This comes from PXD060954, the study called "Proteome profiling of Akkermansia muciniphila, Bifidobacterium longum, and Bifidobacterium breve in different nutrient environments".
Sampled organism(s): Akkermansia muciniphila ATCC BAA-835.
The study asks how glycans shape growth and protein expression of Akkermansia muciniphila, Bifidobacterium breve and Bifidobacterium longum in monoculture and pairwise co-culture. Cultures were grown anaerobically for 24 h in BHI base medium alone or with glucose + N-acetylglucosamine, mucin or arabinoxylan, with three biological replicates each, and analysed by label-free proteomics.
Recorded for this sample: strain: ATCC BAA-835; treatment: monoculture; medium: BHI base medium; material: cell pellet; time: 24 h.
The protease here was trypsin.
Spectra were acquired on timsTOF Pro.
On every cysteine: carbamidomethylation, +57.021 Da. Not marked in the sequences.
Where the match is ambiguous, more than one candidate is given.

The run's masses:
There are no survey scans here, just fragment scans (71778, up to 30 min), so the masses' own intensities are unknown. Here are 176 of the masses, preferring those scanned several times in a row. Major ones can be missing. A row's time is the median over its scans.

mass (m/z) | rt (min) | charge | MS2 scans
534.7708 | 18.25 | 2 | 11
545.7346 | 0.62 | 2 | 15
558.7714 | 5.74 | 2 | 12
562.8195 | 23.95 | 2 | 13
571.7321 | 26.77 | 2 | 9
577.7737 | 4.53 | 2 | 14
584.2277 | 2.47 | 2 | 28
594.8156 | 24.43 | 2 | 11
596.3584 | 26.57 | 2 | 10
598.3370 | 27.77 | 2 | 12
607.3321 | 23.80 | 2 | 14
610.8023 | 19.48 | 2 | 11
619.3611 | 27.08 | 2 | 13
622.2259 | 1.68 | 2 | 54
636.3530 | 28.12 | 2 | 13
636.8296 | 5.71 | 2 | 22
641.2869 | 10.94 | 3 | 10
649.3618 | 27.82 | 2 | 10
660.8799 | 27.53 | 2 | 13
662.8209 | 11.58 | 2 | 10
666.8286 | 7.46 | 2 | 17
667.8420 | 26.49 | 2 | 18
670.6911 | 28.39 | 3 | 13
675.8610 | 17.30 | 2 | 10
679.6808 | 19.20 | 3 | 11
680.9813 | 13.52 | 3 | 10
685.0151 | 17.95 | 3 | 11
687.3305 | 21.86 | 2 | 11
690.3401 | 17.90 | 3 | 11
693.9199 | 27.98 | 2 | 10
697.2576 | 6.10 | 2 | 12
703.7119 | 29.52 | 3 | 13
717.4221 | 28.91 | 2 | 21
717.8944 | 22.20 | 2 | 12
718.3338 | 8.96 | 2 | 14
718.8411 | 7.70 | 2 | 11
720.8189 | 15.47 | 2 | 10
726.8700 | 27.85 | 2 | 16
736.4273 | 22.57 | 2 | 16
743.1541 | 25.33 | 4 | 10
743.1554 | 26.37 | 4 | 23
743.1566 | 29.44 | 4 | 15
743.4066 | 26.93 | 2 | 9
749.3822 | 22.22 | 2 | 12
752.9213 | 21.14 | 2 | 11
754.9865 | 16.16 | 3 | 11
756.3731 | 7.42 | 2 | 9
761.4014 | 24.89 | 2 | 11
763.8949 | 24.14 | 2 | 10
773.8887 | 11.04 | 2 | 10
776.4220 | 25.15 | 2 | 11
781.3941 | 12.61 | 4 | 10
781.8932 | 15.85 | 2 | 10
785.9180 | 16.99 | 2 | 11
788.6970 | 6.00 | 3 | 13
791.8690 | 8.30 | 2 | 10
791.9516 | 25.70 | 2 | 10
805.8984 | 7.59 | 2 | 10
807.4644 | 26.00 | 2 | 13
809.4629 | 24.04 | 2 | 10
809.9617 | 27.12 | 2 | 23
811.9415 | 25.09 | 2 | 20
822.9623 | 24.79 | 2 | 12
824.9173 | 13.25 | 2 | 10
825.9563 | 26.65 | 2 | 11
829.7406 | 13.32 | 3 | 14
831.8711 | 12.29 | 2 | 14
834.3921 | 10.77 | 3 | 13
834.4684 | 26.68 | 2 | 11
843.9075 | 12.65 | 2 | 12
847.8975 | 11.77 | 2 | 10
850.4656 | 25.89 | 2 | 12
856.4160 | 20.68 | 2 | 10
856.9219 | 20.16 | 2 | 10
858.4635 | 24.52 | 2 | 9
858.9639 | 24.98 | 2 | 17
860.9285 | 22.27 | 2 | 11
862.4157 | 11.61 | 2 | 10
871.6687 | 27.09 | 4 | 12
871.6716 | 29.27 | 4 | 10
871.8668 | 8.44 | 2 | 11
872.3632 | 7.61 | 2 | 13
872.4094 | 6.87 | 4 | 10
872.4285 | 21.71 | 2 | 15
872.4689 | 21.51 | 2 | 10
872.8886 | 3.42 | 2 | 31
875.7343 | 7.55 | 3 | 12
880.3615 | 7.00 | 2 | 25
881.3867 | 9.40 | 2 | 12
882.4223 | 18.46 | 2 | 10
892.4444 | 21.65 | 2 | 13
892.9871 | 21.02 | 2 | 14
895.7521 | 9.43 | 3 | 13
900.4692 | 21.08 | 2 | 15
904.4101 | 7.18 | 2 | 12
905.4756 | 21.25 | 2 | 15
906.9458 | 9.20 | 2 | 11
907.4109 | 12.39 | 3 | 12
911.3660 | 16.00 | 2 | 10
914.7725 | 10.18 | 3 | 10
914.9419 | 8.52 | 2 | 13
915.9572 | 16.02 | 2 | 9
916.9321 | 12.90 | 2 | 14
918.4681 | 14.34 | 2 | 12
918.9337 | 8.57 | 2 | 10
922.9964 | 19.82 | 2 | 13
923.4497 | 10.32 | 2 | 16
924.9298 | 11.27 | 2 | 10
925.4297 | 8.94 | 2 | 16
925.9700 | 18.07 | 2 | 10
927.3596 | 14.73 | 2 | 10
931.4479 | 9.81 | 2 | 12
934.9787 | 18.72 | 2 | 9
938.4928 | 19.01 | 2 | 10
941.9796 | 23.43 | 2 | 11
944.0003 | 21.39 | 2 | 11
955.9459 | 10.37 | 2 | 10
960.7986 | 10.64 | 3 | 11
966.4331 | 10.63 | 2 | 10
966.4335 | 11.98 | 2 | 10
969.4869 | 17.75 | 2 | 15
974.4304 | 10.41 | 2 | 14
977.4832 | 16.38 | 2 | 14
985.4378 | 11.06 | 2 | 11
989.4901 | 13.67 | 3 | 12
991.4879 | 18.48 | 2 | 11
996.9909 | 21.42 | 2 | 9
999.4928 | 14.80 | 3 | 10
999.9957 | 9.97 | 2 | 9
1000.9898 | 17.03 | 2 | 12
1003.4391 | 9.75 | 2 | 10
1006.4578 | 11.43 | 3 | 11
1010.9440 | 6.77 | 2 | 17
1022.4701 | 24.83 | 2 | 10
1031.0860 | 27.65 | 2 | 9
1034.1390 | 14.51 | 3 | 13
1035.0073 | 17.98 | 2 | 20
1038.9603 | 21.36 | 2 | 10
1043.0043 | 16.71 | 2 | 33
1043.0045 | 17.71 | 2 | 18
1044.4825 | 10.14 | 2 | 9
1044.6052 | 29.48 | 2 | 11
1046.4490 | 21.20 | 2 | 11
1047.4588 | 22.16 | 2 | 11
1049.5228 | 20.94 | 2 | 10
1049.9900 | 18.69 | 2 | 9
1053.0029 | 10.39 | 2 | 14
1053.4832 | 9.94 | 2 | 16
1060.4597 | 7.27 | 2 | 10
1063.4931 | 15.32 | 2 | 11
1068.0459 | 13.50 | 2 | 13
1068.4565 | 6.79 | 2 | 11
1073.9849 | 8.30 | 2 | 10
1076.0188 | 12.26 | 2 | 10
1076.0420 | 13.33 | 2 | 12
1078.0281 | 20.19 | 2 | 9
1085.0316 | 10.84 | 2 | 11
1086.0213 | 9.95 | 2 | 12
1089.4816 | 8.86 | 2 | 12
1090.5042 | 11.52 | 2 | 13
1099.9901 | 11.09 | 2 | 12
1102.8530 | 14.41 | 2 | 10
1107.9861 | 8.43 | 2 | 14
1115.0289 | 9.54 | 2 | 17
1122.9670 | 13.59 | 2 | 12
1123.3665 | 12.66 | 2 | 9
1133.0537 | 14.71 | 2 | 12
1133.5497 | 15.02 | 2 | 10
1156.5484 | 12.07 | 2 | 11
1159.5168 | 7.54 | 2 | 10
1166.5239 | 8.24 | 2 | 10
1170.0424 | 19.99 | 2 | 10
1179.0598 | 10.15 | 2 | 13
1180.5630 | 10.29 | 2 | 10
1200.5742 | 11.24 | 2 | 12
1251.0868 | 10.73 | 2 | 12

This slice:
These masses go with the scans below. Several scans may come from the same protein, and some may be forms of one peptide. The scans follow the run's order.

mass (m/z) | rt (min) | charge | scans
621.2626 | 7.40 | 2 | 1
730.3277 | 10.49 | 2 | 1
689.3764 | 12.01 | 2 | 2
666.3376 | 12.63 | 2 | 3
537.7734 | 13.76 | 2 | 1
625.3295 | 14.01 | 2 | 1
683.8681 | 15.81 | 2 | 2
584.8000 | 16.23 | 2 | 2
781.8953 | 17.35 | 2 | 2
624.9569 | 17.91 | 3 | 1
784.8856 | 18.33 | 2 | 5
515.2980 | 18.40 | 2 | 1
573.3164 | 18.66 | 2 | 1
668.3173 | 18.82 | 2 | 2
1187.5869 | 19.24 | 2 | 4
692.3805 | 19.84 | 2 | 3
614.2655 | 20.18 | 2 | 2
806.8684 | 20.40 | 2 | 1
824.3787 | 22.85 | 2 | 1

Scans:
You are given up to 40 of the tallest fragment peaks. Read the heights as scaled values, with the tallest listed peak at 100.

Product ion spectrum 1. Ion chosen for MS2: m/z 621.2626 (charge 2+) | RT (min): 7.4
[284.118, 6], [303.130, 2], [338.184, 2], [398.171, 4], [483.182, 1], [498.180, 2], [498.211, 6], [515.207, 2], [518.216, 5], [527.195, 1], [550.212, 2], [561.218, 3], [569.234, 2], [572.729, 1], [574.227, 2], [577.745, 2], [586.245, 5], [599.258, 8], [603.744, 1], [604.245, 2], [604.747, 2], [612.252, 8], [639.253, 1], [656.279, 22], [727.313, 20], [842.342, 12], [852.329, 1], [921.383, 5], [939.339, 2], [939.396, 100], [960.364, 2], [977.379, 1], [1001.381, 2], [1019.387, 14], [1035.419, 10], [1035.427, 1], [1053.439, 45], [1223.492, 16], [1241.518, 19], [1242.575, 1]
Annotated peaks: y2+ +YR = 338.184 | y3+ +C = 498.211 | y4+ +T = 599.258 | y5+ +G = 656.279 | y6+ +A = 727.313 | y7+ +D = 842.342 | y8+ +P = 939.396 | y9+ +N = 1053.439 | y10++ +T = 577.745 | b3+ +STN = 303.130 | b5+ +PD = 515.207 | b6+ +A = 586.245 | y5-NH3+ = 639.253 | y8-H2O+ = 921.383 | y9-H2O+ = 1035.427 | y9-H2O++ = 518.216 | y10-NH3++ = 569.234 | b5-NH3+ = 498.180 | p-H2O++ = 612.252 | p+ = 1241.518
Suggested sequence: STNPDAGTCYR (confidence 99%)
Protein: Thiamine-phosphate synthase (thiE, B2UP54)

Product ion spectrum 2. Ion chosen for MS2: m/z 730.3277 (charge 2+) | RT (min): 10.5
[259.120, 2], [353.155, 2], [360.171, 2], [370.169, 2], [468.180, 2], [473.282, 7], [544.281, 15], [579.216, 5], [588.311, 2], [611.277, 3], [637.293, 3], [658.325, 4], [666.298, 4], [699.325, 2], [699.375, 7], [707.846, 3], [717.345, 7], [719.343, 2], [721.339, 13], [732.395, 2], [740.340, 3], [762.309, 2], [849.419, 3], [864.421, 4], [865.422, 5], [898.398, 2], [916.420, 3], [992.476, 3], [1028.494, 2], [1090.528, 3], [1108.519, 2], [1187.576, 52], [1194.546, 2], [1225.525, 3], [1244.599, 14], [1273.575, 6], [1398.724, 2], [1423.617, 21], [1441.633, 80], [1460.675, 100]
Annotated peaks: y4+ = 473.282 | y5+ +D = 588.311 | y6+ +E = 717.345 | y7+ +F = 864.421 | y8+ +Q = 992.476 | y10+ +SD = 1194.546 | y11++ +H = 666.298 | b3+ +QHS = 353.155 | b4+ +D = 468.180 | b5-NH3+ = 579.216
Suggested sequence: QHSDQFEDNLAR (confidence 90%)
Protein: 3'-5' exonuclease (Amuc_0573, B2UPD3)

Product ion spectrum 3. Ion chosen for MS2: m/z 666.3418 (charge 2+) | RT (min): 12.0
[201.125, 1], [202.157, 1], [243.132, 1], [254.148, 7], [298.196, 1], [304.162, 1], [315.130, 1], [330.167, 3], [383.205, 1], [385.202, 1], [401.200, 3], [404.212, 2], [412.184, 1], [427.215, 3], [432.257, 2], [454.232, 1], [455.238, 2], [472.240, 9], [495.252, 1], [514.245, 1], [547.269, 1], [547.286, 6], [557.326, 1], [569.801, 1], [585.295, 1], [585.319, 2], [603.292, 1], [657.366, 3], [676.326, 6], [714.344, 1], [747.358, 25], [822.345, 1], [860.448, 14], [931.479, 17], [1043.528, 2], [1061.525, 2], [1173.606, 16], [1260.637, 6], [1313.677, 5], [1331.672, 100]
Annotated peaks: y3+ +REK = 432.257 | y4+ +D = 547.286 | y5+ +E = 676.326 | y6+ +A = 747.358 | y7+ +I = 860.448 | y8+ +A = 931.479 | y10+ +LE = 1173.606 | y11+ +S = 1260.637 | b4+ = 401.200 | b5+ +A = 472.240 | b6+ +I = 585.319 | b3-H2O+ = 254.148 | b5-H2O+ = 454.232 | a6+ = 557.326 | p+ = 1331.672 | internal LE = 243.132 | internal SLE = 330.167
Suggested sequence: ASLEAIAEDREK (confidence 99%)
Protein: 3'-5' exonuclease (Amuc_0573, B2UPD3)

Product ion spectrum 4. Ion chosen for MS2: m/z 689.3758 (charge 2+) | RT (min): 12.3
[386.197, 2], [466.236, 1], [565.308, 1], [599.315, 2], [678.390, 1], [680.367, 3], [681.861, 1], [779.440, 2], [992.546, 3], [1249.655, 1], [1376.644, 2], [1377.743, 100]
Annotated peaks: y3+ +QYR = 466.236 | y4+ +V = 565.308 | y5+ +I = 678.390 | y6+ +T = 779.440 | y9+ +GGV = 992.546 | y12+ +AAD = 1249.655 | b4+ = 386.197 | b7+ +GGV = 599.315 | p-H2O++ = 680.367 | p+ = 1377.743
Suggested sequence: KAADGGVTIVQYR (confidence 90%)
Protein: Thiamine-phosphate synthase (thiE, B2UP54)

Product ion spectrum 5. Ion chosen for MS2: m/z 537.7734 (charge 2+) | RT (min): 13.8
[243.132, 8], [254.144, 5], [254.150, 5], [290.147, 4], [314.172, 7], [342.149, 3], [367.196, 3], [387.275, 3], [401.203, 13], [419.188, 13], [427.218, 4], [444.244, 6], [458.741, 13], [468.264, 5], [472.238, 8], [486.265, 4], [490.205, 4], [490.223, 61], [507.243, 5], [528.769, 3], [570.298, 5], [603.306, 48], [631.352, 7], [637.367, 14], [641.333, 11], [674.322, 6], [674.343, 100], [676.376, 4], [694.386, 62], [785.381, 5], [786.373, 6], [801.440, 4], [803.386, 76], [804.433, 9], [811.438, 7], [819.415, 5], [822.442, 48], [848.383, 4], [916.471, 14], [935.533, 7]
Relative to scan 3, the neutral mass is about 257.14 Da lighter. Recurring here: that scan's b4+ and b5+. Moved by the same mass: scan 3's y4+ to 290.147 (y2+ here), y5+ to 419.188 (y3+ here), y6+ to 490.223 (y4+ here), y7+ to 603.306 (y5+ here), y8+ to 674.343 (y6+ here).
Annotated peaks: y2+ +DR = 290.147 | y3+ +E = 419.188 | y4+ +A = 490.223 | y5+ +I = 603.306 | y6+ +A = 674.343 | y7+ +E = 803.386 | y8+ +L = 916.471 | y8++ = 458.741 | b4+ = 401.203 | b5+ +A = 472.238 | y7-H2O+ = 785.381 | b3-H2O+ = 254.150 | a5+ = 444.244 | p-H2O++ = 528.769 | internal LE = 243.132 | internal LEA = 314.172
Suggested sequence: ASLEAIAEDR (confidence 99%)
Protein: 3'-5' exonuclease (Amuc_0573, B2UPD3)

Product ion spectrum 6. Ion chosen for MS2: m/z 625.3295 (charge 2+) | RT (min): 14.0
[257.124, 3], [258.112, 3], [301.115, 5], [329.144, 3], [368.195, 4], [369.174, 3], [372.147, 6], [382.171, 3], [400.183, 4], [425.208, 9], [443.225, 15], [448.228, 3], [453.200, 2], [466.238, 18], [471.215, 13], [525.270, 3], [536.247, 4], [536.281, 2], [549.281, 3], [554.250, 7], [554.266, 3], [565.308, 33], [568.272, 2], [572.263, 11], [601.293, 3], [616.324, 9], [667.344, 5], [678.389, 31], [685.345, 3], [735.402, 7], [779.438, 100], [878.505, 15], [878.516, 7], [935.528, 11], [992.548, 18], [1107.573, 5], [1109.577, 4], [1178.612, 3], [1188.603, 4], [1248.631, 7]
Compared with scan 4, the neutral mass is about 128.09 Da lighter. Recurring here: that scan's y3+, y4+, y5+, y6+ and y9+. Moved by the same mass: scan 4's b7+ to 471.215 (b6+ here).
Annotated peaks: y3+ +QYR = 466.238 | y4+ +V = 565.308 | y5+ +I = 678.389 | y6+ +T = 779.438 | y7+ +V = 878.505 | y8+ +G = 935.528 | y9+ +G = 992.548 | y10+ +D = 1107.573 | y11+ +A = 1178.612 | b5+ = 372.147 | b6+ +V = 471.215 | b7+ +T = 572.263 | b8+ +I = 685.345 | y3-H2O+ = 448.228 | b7-H2O+ = 554.250 | b8-H2O+ = 667.344 | a6+ = 443.225 | p-H2O++ = 616.324 | internal ADGG = 301.115 | internal DGGV = 329.144
Suggested sequence: AADGGVTIVQYR (confidence 99%)
Protein: Thiamine-phosphate synthase (thiE, B2UP54)

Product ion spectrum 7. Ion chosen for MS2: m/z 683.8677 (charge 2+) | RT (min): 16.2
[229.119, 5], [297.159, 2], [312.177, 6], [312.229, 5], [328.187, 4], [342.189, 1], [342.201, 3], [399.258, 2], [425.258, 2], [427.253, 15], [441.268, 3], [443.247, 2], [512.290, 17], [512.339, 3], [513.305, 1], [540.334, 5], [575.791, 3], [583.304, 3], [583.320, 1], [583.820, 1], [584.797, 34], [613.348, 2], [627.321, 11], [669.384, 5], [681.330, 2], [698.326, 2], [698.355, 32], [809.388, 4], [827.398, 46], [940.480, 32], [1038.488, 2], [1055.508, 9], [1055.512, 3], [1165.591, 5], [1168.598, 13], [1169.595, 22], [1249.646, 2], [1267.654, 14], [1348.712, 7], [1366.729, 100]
Annotated peaks: y2+ +HR = 312.177 | y3+ +L = 425.258 | y4+ +S = 512.290 | y5+ +D = 627.321 | y6+ +A = 698.355 | y7+ +E = 827.398 | y8+ +L = 940.480 | y9+ +D = 1055.512 | y10+ +L = 1168.598 | y10++ = 584.797 | y11+ +V = 1267.654 | b3+ +VVL = 312.229 | b4+ +D = 427.253 | b5+ +L = 540.334 | b6+ +E = 669.384 | y6-NH3+ = 681.330 | y7-H2O+ = 809.388 | y9-NH3+ = 1038.488 | y10-H2O++ = 575.791 | y11-H2O+ = 1249.646 | a4+ = 399.258 | a5+ = 512.339 | p+ = 1366.729 | internal LD = 229.119 | internal VLD = 328.187 | internal LDL = 342.201 | internal VLDL = 441.268
Suggested sequence: VVLDLEADSLHR (confidence 99%)
Protein: 3'-5' exonuclease (Amuc_0573, B2UPD3)

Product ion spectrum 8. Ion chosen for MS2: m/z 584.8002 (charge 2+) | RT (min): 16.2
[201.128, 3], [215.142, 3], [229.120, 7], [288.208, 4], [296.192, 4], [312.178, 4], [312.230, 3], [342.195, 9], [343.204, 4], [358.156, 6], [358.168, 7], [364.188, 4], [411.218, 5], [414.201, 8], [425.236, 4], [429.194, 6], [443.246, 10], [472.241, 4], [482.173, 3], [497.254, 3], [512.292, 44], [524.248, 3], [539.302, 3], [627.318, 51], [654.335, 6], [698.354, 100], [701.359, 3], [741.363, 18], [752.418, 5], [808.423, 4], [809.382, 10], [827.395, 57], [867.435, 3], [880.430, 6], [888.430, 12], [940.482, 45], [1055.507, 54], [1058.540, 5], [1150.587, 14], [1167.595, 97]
Against scan 7, the neutral mass is about 198.13 Da lighter. Shared peaks include that scan's y2+, y4+, y5+, y6+, y7+, y8+ and y9+. Shifted by that mass: scan 7's b4+ to 229.120 (b2+ here).
Annotated peaks: y2+ +HR = 312.178 | y4+ +SL = 512.292 | y5+ +D = 627.318 | y6+ +A = 698.354 | y7+ +E = 827.395 | y7++ = 414.201 | y8+ +L = 940.482 | y9+ +D = 1055.507 | b2+ +LD = 229.120 | y7-H2O+ = 809.382 | internal DLEA = 429.194
Suggested sequence: LDLEADSLHR (confidence 99%)
Protein: 3'-5' exonuclease (Amuc_0573, B2UPD3)

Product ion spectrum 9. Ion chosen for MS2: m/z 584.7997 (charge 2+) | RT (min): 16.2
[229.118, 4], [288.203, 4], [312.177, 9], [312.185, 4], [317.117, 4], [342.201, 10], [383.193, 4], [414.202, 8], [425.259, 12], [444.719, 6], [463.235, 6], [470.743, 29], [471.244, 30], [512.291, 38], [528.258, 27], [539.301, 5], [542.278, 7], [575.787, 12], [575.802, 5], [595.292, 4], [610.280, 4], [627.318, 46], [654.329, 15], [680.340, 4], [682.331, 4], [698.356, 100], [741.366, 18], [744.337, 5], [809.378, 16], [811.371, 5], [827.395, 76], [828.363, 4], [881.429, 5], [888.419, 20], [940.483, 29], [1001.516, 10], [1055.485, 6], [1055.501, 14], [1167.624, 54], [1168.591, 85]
The same precursor as scan 8 and at about the same time. Shared peaks include scan 8's y2+, y4+, y5+, y6+, y7+, y7++, y8+ and y9+.
Annotated peaks: y2+ +HR = 312.177 | y3+ +L = 425.259 | y4+ +S = 512.291 | y5+ +D = 627.318 | y6+ +A = 698.356 | y7+ +E = 827.395 | y7++ = 414.202 | y8+ +L = 940.483 | y8++ = 470.743 | y9+ +D = 1055.501 | y9++ = 528.258 | b2+ +LD = 229.118 | b3+ +L = 342.201 | b4+ +E = 471.244 | b5+ +A = 542.278 | b7+ +DS = 744.337 | y6-H2O+ = 680.340 | y7-H2O+ = 809.378 | p-H2O++ = 575.802 | p+ = 1168.591
Suggested sequence: LDLEADSLHR (confidence 99%)
Protein: 3'-5' exonuclease (Amuc_0573, B2UPD3)

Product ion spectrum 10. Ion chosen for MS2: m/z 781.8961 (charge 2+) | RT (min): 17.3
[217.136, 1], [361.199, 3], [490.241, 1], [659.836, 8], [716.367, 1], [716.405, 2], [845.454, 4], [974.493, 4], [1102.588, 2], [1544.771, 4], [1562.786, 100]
Annotated peaks: y2+ +WR = 361.199 | y3+ +E = 490.241 | y5+ +LL = 716.405 | y6+ +E = 845.454 | y7+ +E = 974.493 | y8+ +K = 1102.588 | y10++ +SE = 659.836 | a2+ = 217.136 | p+ = 1562.786
Suggested sequence: MISEKEELLEWR (confidence 99%)
Protein: 3'-5' exonuclease (Amuc_0573, B2UPD3)

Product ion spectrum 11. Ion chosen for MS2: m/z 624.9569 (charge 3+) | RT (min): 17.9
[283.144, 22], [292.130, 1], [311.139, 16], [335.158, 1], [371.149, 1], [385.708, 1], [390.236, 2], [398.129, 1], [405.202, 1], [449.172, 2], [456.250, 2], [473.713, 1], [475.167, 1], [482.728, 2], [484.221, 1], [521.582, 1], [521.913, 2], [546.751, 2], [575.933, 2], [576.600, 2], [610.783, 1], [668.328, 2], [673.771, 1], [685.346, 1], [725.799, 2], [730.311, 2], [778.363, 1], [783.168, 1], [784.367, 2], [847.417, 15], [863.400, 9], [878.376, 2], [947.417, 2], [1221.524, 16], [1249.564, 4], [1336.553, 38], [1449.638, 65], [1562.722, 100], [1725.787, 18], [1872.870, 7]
Annotated peaks: y5+ = 685.346 | y8++ +EDY = 546.751 | y9+ +E = 1221.524 | y10+ +D = 1336.553 | y11+ +L = 1449.638 | y12+ +L = 1562.722 | y12+++ = 521.582 | y13+ +Y = 1725.787 | y13++ = 863.400 | y13+++ = 575.933 | b2+ +FY = 311.139 | y5-NH3+ = 668.328 | y7-NH3++ = 473.713 | a2+ = 283.144 | internal YLL = 390.236 | y12+++ 13C = 521.913
Suggested sequence: FYLLDEEDYPCRPR (confidence 99%)
Protein: 3'-5' exonuclease (Amuc_0573, B2UPD3)

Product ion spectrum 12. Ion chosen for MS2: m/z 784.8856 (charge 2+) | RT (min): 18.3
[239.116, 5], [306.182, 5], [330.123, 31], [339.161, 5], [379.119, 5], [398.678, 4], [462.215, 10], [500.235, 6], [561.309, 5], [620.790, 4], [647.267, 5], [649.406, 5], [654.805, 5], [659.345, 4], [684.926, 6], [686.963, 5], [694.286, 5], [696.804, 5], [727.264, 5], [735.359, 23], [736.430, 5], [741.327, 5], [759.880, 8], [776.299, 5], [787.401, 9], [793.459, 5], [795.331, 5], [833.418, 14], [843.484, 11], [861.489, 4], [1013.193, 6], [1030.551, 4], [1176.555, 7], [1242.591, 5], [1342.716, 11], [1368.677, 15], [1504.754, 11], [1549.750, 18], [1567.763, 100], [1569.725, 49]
Annotated peaks: y5+ = 649.406 | y6+ +S = 736.430 | y7+ +G = 793.459 | y12+ = 1368.677 | b5+ = 500.235 | b6+ +M[Oxidation] = 647.267 | b7+ +E = 776.299
Suggested sequence: AEELGM[Oxidation]EGSFLITR (confidence 70%) or AEELGM[Oxidation]EGSFIITR (confidence 20%)
Protein: 3'-5' exonuclease (Amuc_0573, B2UPD3)

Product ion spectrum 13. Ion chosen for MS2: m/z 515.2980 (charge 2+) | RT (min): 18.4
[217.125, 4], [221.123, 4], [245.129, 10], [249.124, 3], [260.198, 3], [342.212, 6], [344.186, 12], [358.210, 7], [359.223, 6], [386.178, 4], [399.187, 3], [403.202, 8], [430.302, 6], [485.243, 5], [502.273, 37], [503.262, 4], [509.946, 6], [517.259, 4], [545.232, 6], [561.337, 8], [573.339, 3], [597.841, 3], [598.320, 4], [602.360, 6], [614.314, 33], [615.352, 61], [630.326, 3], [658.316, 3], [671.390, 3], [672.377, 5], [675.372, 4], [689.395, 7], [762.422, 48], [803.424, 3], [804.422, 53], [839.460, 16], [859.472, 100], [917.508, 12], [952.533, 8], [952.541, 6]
Annotated peaks: y3+ +NNR = 403.202 | y4+ +V = 502.273 | y5+ +I = 615.352 | y6+ +F = 762.422 | y7+ +P = 859.472 | y3-NH3+ = 386.178 | y4-NH3+ = 485.243 | y5-NH3+ = 598.320 | internal IPF = 358.210
Suggested sequence: GIPFIVNNR (confidence 90%)
Protein: Thiamine-phosphate synthase (thiE, B2UP54)
Probably mixed in: TFTLELPKPPSGEK (3+, m/z 515.28): b2+ = 249.124 | y5+ = 517.259 | y6+ = 614.314 | y8+ = 839.460 | y9+ = 952.541

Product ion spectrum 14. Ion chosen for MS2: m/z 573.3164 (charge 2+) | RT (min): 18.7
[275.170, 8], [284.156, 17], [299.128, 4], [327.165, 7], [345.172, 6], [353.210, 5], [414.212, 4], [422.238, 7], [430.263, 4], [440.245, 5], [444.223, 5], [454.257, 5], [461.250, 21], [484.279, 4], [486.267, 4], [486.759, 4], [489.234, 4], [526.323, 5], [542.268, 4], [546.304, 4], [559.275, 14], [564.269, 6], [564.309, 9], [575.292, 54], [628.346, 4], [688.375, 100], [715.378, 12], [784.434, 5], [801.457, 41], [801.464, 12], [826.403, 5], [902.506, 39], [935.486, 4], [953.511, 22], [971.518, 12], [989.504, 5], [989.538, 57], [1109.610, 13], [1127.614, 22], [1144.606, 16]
Annotated peaks: y2+ +QK = 275.170 | y3+ +W = 461.250 | y4+ +N = 575.292 | y5+ +L = 688.375 | y6+ +L = 801.464 | y7+ +T = 902.506 | y8+ +S = 989.538 | b4+ = 345.172 | y3-NH3+ = 444.223 | y6-NH3+ = 784.434 | y8-H2O+ = 971.518 | y8-H2O++ = 486.267 | y8-NH3++ = 486.759 | b4-H2O+ = 327.165 | b5-H2O+ = 440.245 | p-H2O++ = 564.309 | internal LNW = 414.212 | internal LNWQ = 542.268
Suggested sequence: GVSTLLNWQK (confidence 99%)
Protein: 3'-5' exonuclease (Amuc_0573, B2UPD3)

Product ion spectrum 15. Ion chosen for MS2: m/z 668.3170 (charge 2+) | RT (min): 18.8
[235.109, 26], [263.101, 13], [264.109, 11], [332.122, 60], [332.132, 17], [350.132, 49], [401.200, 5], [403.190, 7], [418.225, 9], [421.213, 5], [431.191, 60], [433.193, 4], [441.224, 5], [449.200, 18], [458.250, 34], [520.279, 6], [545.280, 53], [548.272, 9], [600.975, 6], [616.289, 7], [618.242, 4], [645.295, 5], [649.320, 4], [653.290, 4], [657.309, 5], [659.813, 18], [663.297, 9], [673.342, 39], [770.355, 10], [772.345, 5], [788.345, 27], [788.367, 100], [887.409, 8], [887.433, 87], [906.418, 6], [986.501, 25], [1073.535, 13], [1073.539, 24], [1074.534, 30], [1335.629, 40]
Annotated peaks: y3+ +PWR = 458.250 | y4+ +S = 545.280 | y5+ +Q = 673.342 | y6+ +D = 788.367 | y7+ +V = 887.433 | y8+ +V = 986.501 | y9+ +S = 1073.539 | b2+ +DF = 263.101 | b3+ +S = 350.132 | b4+ +V = 449.200 | b5+ +V = 548.272 | b6+ +D = 663.297 | y3-NH3+ = 441.224 | y6-H2O+ = 770.355 | b3-H2O+ = 332.122 | b4-H2O+ = 431.191 | b6-H2O+ = 645.295 | a2+ = 235.109 | a5+ = 520.279 | p-NH3++ = 659.813 | p+ = 1335.629 | internal SVVD = 401.200 | y9+ 13C = 1074.534
Suggested sequence: DFSVVDQSPWR (confidence 99%)
Protein: DUF5103 domain-containing protein (Amuc_0083, B2ULD9)

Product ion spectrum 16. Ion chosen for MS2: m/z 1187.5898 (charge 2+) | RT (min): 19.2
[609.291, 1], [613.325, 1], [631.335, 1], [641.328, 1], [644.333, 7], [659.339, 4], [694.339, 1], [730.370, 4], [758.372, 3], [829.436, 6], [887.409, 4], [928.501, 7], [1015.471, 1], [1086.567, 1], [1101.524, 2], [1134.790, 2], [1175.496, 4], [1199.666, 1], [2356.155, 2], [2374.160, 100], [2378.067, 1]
Annotated peaks: y6+ = 644.333 | y7+ +N = 758.372 | y8+ +E = 887.409 | y10+ +GA = 1015.471 | y11+ +C = 1175.496 | y23++ = 1101.524 | b8+ = 659.339 | b9+ +A = 730.370 | b10+ +V = 829.436 | b11+ +V = 928.501 | b13+ +SA = 1086.567 | b14+ +I = 1199.666 | b8-H2O+ = 641.328 | a8+ = 631.335 | p+ = 2374.160
Suggested sequence: ATGTASGIAVVSAICGAENPETAAR (confidence 90%)
Protein: Thiamine-phosphate synthase (thiE, B2UP54)

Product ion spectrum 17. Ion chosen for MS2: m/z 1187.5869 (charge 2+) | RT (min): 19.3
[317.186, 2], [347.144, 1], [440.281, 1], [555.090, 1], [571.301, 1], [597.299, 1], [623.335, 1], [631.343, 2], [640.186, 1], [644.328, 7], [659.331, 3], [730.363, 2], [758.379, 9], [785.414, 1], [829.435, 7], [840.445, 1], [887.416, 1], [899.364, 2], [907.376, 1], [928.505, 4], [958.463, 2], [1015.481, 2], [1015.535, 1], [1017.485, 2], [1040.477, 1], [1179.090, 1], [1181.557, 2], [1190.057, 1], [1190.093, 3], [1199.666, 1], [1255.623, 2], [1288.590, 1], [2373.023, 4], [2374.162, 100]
The same precursor as scan 16 and at about the same time. The peaks in common include scan 16's b9+, b10+, b11+, b14+, y6+, y7+, y8+ and y10+.
Annotated peaks: y3+ +AAR = 317.186 | y6+ +PET = 644.328 | y7+ +N = 758.379 | y8+ +E = 887.416 | y9+ +A = 958.463 | y10+ +G = 1015.481 | y12+ +IC = 1288.590 | b8+ = 659.331 | b9+ +A = 730.363 | b10+ +V = 829.435 | b11+ +V = 928.505 | b12+ +S = 1015.535 | b14+ +AI = 1199.666 | p-NH3++ = 1179.090 | p+ = 2374.162
Suggested sequence: ATGTASGIAVVSAICGAENPETAAR (confidence 99%)
Protein: Thiamine-phosphate synthase (thiE, B2UP54)

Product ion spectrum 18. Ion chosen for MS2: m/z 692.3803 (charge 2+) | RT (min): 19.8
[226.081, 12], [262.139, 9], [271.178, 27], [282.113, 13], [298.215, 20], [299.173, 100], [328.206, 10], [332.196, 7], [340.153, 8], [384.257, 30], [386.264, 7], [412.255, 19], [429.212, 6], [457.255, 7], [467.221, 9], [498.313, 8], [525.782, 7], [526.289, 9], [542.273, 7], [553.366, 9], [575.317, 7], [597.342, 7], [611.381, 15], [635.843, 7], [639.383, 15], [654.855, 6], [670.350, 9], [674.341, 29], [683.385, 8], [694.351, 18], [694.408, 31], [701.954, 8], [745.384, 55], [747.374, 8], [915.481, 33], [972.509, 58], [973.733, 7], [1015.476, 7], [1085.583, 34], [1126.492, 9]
Annotated peaks: no ion series assigned
Suggested sequence: no peptide assigned

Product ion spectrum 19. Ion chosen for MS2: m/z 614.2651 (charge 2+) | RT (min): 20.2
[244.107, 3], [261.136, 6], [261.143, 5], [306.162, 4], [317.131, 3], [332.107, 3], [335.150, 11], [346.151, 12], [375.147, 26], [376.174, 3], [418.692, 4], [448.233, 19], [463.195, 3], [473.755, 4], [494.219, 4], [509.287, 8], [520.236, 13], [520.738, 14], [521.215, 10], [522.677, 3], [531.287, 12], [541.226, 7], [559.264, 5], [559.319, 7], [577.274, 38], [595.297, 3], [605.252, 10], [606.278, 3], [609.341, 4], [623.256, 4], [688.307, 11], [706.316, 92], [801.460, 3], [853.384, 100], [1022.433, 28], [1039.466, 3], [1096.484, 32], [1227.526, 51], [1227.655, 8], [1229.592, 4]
Annotated peaks: y2+ +CR = 335.150 | y3+ +I = 448.233 | y4+ +E = 577.274 | y5+ +E = 706.316 | y6+ +F = 853.384 | y7+ +W = 1039.466 | y7++ = 520.236 | y8+ +G = 1096.484 | b3+ +MGW = 375.147 | y4-H2O+ = 559.264 | y5-H2O+ = 688.307 | y7-NH3+ = 1022.433 | p+ = 1227.526 | internal GW = 244.107 | internal WFE = 463.195 | y7++ 13C = 520.738
Suggested sequence: MGWFEEICR (confidence 99%)
Protein: 3'-5' exonuclease (Amuc_0573, B2UPD3)

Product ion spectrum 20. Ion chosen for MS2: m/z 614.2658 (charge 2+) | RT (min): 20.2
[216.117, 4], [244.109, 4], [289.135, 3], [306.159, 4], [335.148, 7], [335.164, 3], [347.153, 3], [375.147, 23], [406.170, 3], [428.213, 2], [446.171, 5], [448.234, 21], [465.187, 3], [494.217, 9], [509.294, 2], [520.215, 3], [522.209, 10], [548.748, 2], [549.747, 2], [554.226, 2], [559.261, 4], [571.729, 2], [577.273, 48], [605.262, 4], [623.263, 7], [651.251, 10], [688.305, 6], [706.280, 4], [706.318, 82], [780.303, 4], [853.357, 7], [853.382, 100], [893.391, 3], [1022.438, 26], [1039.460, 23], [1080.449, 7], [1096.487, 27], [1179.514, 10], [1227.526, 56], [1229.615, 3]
Same precursor as scan 19 and at about the same time. The peaks in common include that scan's b3+, y2+, y3+, y4+, y5+, y6+, y7+ and y8+.
Annotated peaks: y2+ +CR = 335.148 | y3+ +I = 448.234 | y4+ +E = 577.273 | y5+ +E = 706.318 | y6+ +F = 853.382 | y7+ +W = 1039.460 | y8+ +G = 1096.487 | y8++ = 548.748 | b3+ +MGW = 375.147 | b4+ +F = 522.209 | b5+ +E = 651.251 | b6+ +E = 780.303 | b7+ +I = 893.391 | y4-H2O+ = 559.261 | y5-H2O+ = 688.305 | y7-NH3+ = 1022.438 | a3+ = 347.153 | a4+ = 494.217 | a5+ = 623.263 | p-H2O++ = 605.262 | p+ = 1227.526 | internal GW = 244.109 | internal GWFE = 520.215
Suggested sequence: MGWFEEICR (confidence 99%)
Protein: 3'-5' exonuclease (Amuc_0573, B2UPD3)

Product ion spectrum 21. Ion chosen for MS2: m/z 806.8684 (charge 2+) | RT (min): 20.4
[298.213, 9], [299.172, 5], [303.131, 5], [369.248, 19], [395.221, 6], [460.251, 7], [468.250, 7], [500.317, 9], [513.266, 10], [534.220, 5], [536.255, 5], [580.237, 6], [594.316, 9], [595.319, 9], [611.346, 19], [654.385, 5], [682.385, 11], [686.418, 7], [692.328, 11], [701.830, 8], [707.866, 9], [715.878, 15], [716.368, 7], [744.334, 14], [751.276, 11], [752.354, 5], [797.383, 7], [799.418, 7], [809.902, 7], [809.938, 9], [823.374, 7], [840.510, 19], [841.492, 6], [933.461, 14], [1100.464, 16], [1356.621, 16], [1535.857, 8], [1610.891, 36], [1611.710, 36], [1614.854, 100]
Annotated peaks: y6+ = 692.328 | y7+ +M = 823.374 | y9+ +NY = 1100.464 | b3+ +ALN = 299.172 | b5+ +DV = 513.266
Suggested sequence: ALNDVNYMLDMADK (confidence 80%) or something else (confidence 20%)
Protein: 3'-5' exonuclease (Amuc_0573, B2UPD3), if the peptide is right

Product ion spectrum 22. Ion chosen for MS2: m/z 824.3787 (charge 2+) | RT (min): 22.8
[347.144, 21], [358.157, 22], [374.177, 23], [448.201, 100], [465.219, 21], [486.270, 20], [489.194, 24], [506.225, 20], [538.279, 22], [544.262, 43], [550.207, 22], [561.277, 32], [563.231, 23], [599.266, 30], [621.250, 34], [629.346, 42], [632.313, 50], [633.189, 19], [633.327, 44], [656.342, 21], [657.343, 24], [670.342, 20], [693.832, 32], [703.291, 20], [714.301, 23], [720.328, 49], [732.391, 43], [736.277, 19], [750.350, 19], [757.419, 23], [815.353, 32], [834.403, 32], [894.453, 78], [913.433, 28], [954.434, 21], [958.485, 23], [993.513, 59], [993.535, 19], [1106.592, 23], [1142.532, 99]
Annotated peaks: no ion series assigned
Suggested sequence: unidentified

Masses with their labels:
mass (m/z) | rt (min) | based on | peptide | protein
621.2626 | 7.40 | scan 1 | STNPDAGTCYR | thiE
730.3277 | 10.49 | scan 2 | QHSDQFEDNLAR | 3'-5' exonuclease (B2UPD3)
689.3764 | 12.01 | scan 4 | KAADGGVTIVQYR | thiE
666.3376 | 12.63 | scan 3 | ASLEAIAEDREK | 3'-5' exonuclease (B2UPD3)
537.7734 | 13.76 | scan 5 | ASLEAIAEDR | 3'-5' exonuclease (B2UPD3)
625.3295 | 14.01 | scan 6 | AADGGVTIVQYR | thiE
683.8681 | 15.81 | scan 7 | VVLDLEADSLHR | 3'-5' exonuclease (B2UPD3)
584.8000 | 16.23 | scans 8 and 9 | LDLEADSLHR | 3'-5' exonuclease (B2UPD3)
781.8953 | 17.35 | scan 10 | MISEKEELLEWR | 3'-5' exonuclease (B2UPD3)
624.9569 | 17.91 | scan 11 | FYLLDEEDYPCRPR | 3'-5' exonuclease (B2UPD3)
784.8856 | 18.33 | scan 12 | AEELGM[Oxidation]EGSFLITR (I or L uncertain) | 3'-5' exonuclease (B2UPD3)
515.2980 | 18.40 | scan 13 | GIPFIVNNR | thiE
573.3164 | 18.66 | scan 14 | GVSTLLNWQK | 3'-5' exonuclease (B2UPD3)
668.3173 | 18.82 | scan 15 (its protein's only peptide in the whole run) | DFSVVDQSPWR | DUF5103 domain-containing protein (B2ULD9) (rests on one peptide)
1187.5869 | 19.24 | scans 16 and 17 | ATGTASGIAVVSAICGAENPETAAR | thiE
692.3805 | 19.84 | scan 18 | unlabelled | -
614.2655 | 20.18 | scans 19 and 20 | MGWFEEICR | 3'-5' exonuclease (B2UPD3)
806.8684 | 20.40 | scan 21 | ALNDVNYMLDMADK (uncertain) | 3'-5' exonuclease (B2UPD3), if the peptide is right
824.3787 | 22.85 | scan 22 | unlabelled | -

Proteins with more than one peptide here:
- Scans 1, 4, 6, 13, 16 and 17: 5 peptides of Thiamine-phosphate synthase (thiE, B2UP54). These scans cover residues 28-51, 64-72 and 177-201 of its 204 residues.
- Scans 2, 3, 5, 7, 8, 9, 10, 11, 12, 14, 19 and 20: 10 peptides of 3'-5' exonuclease (Amuc_0573, B2UPD3). These scans cover residues 1-12, 23-34, 171-179, 274-287, 292-303 and 312-347 of its 352 residues. Scan 21 may belong here too.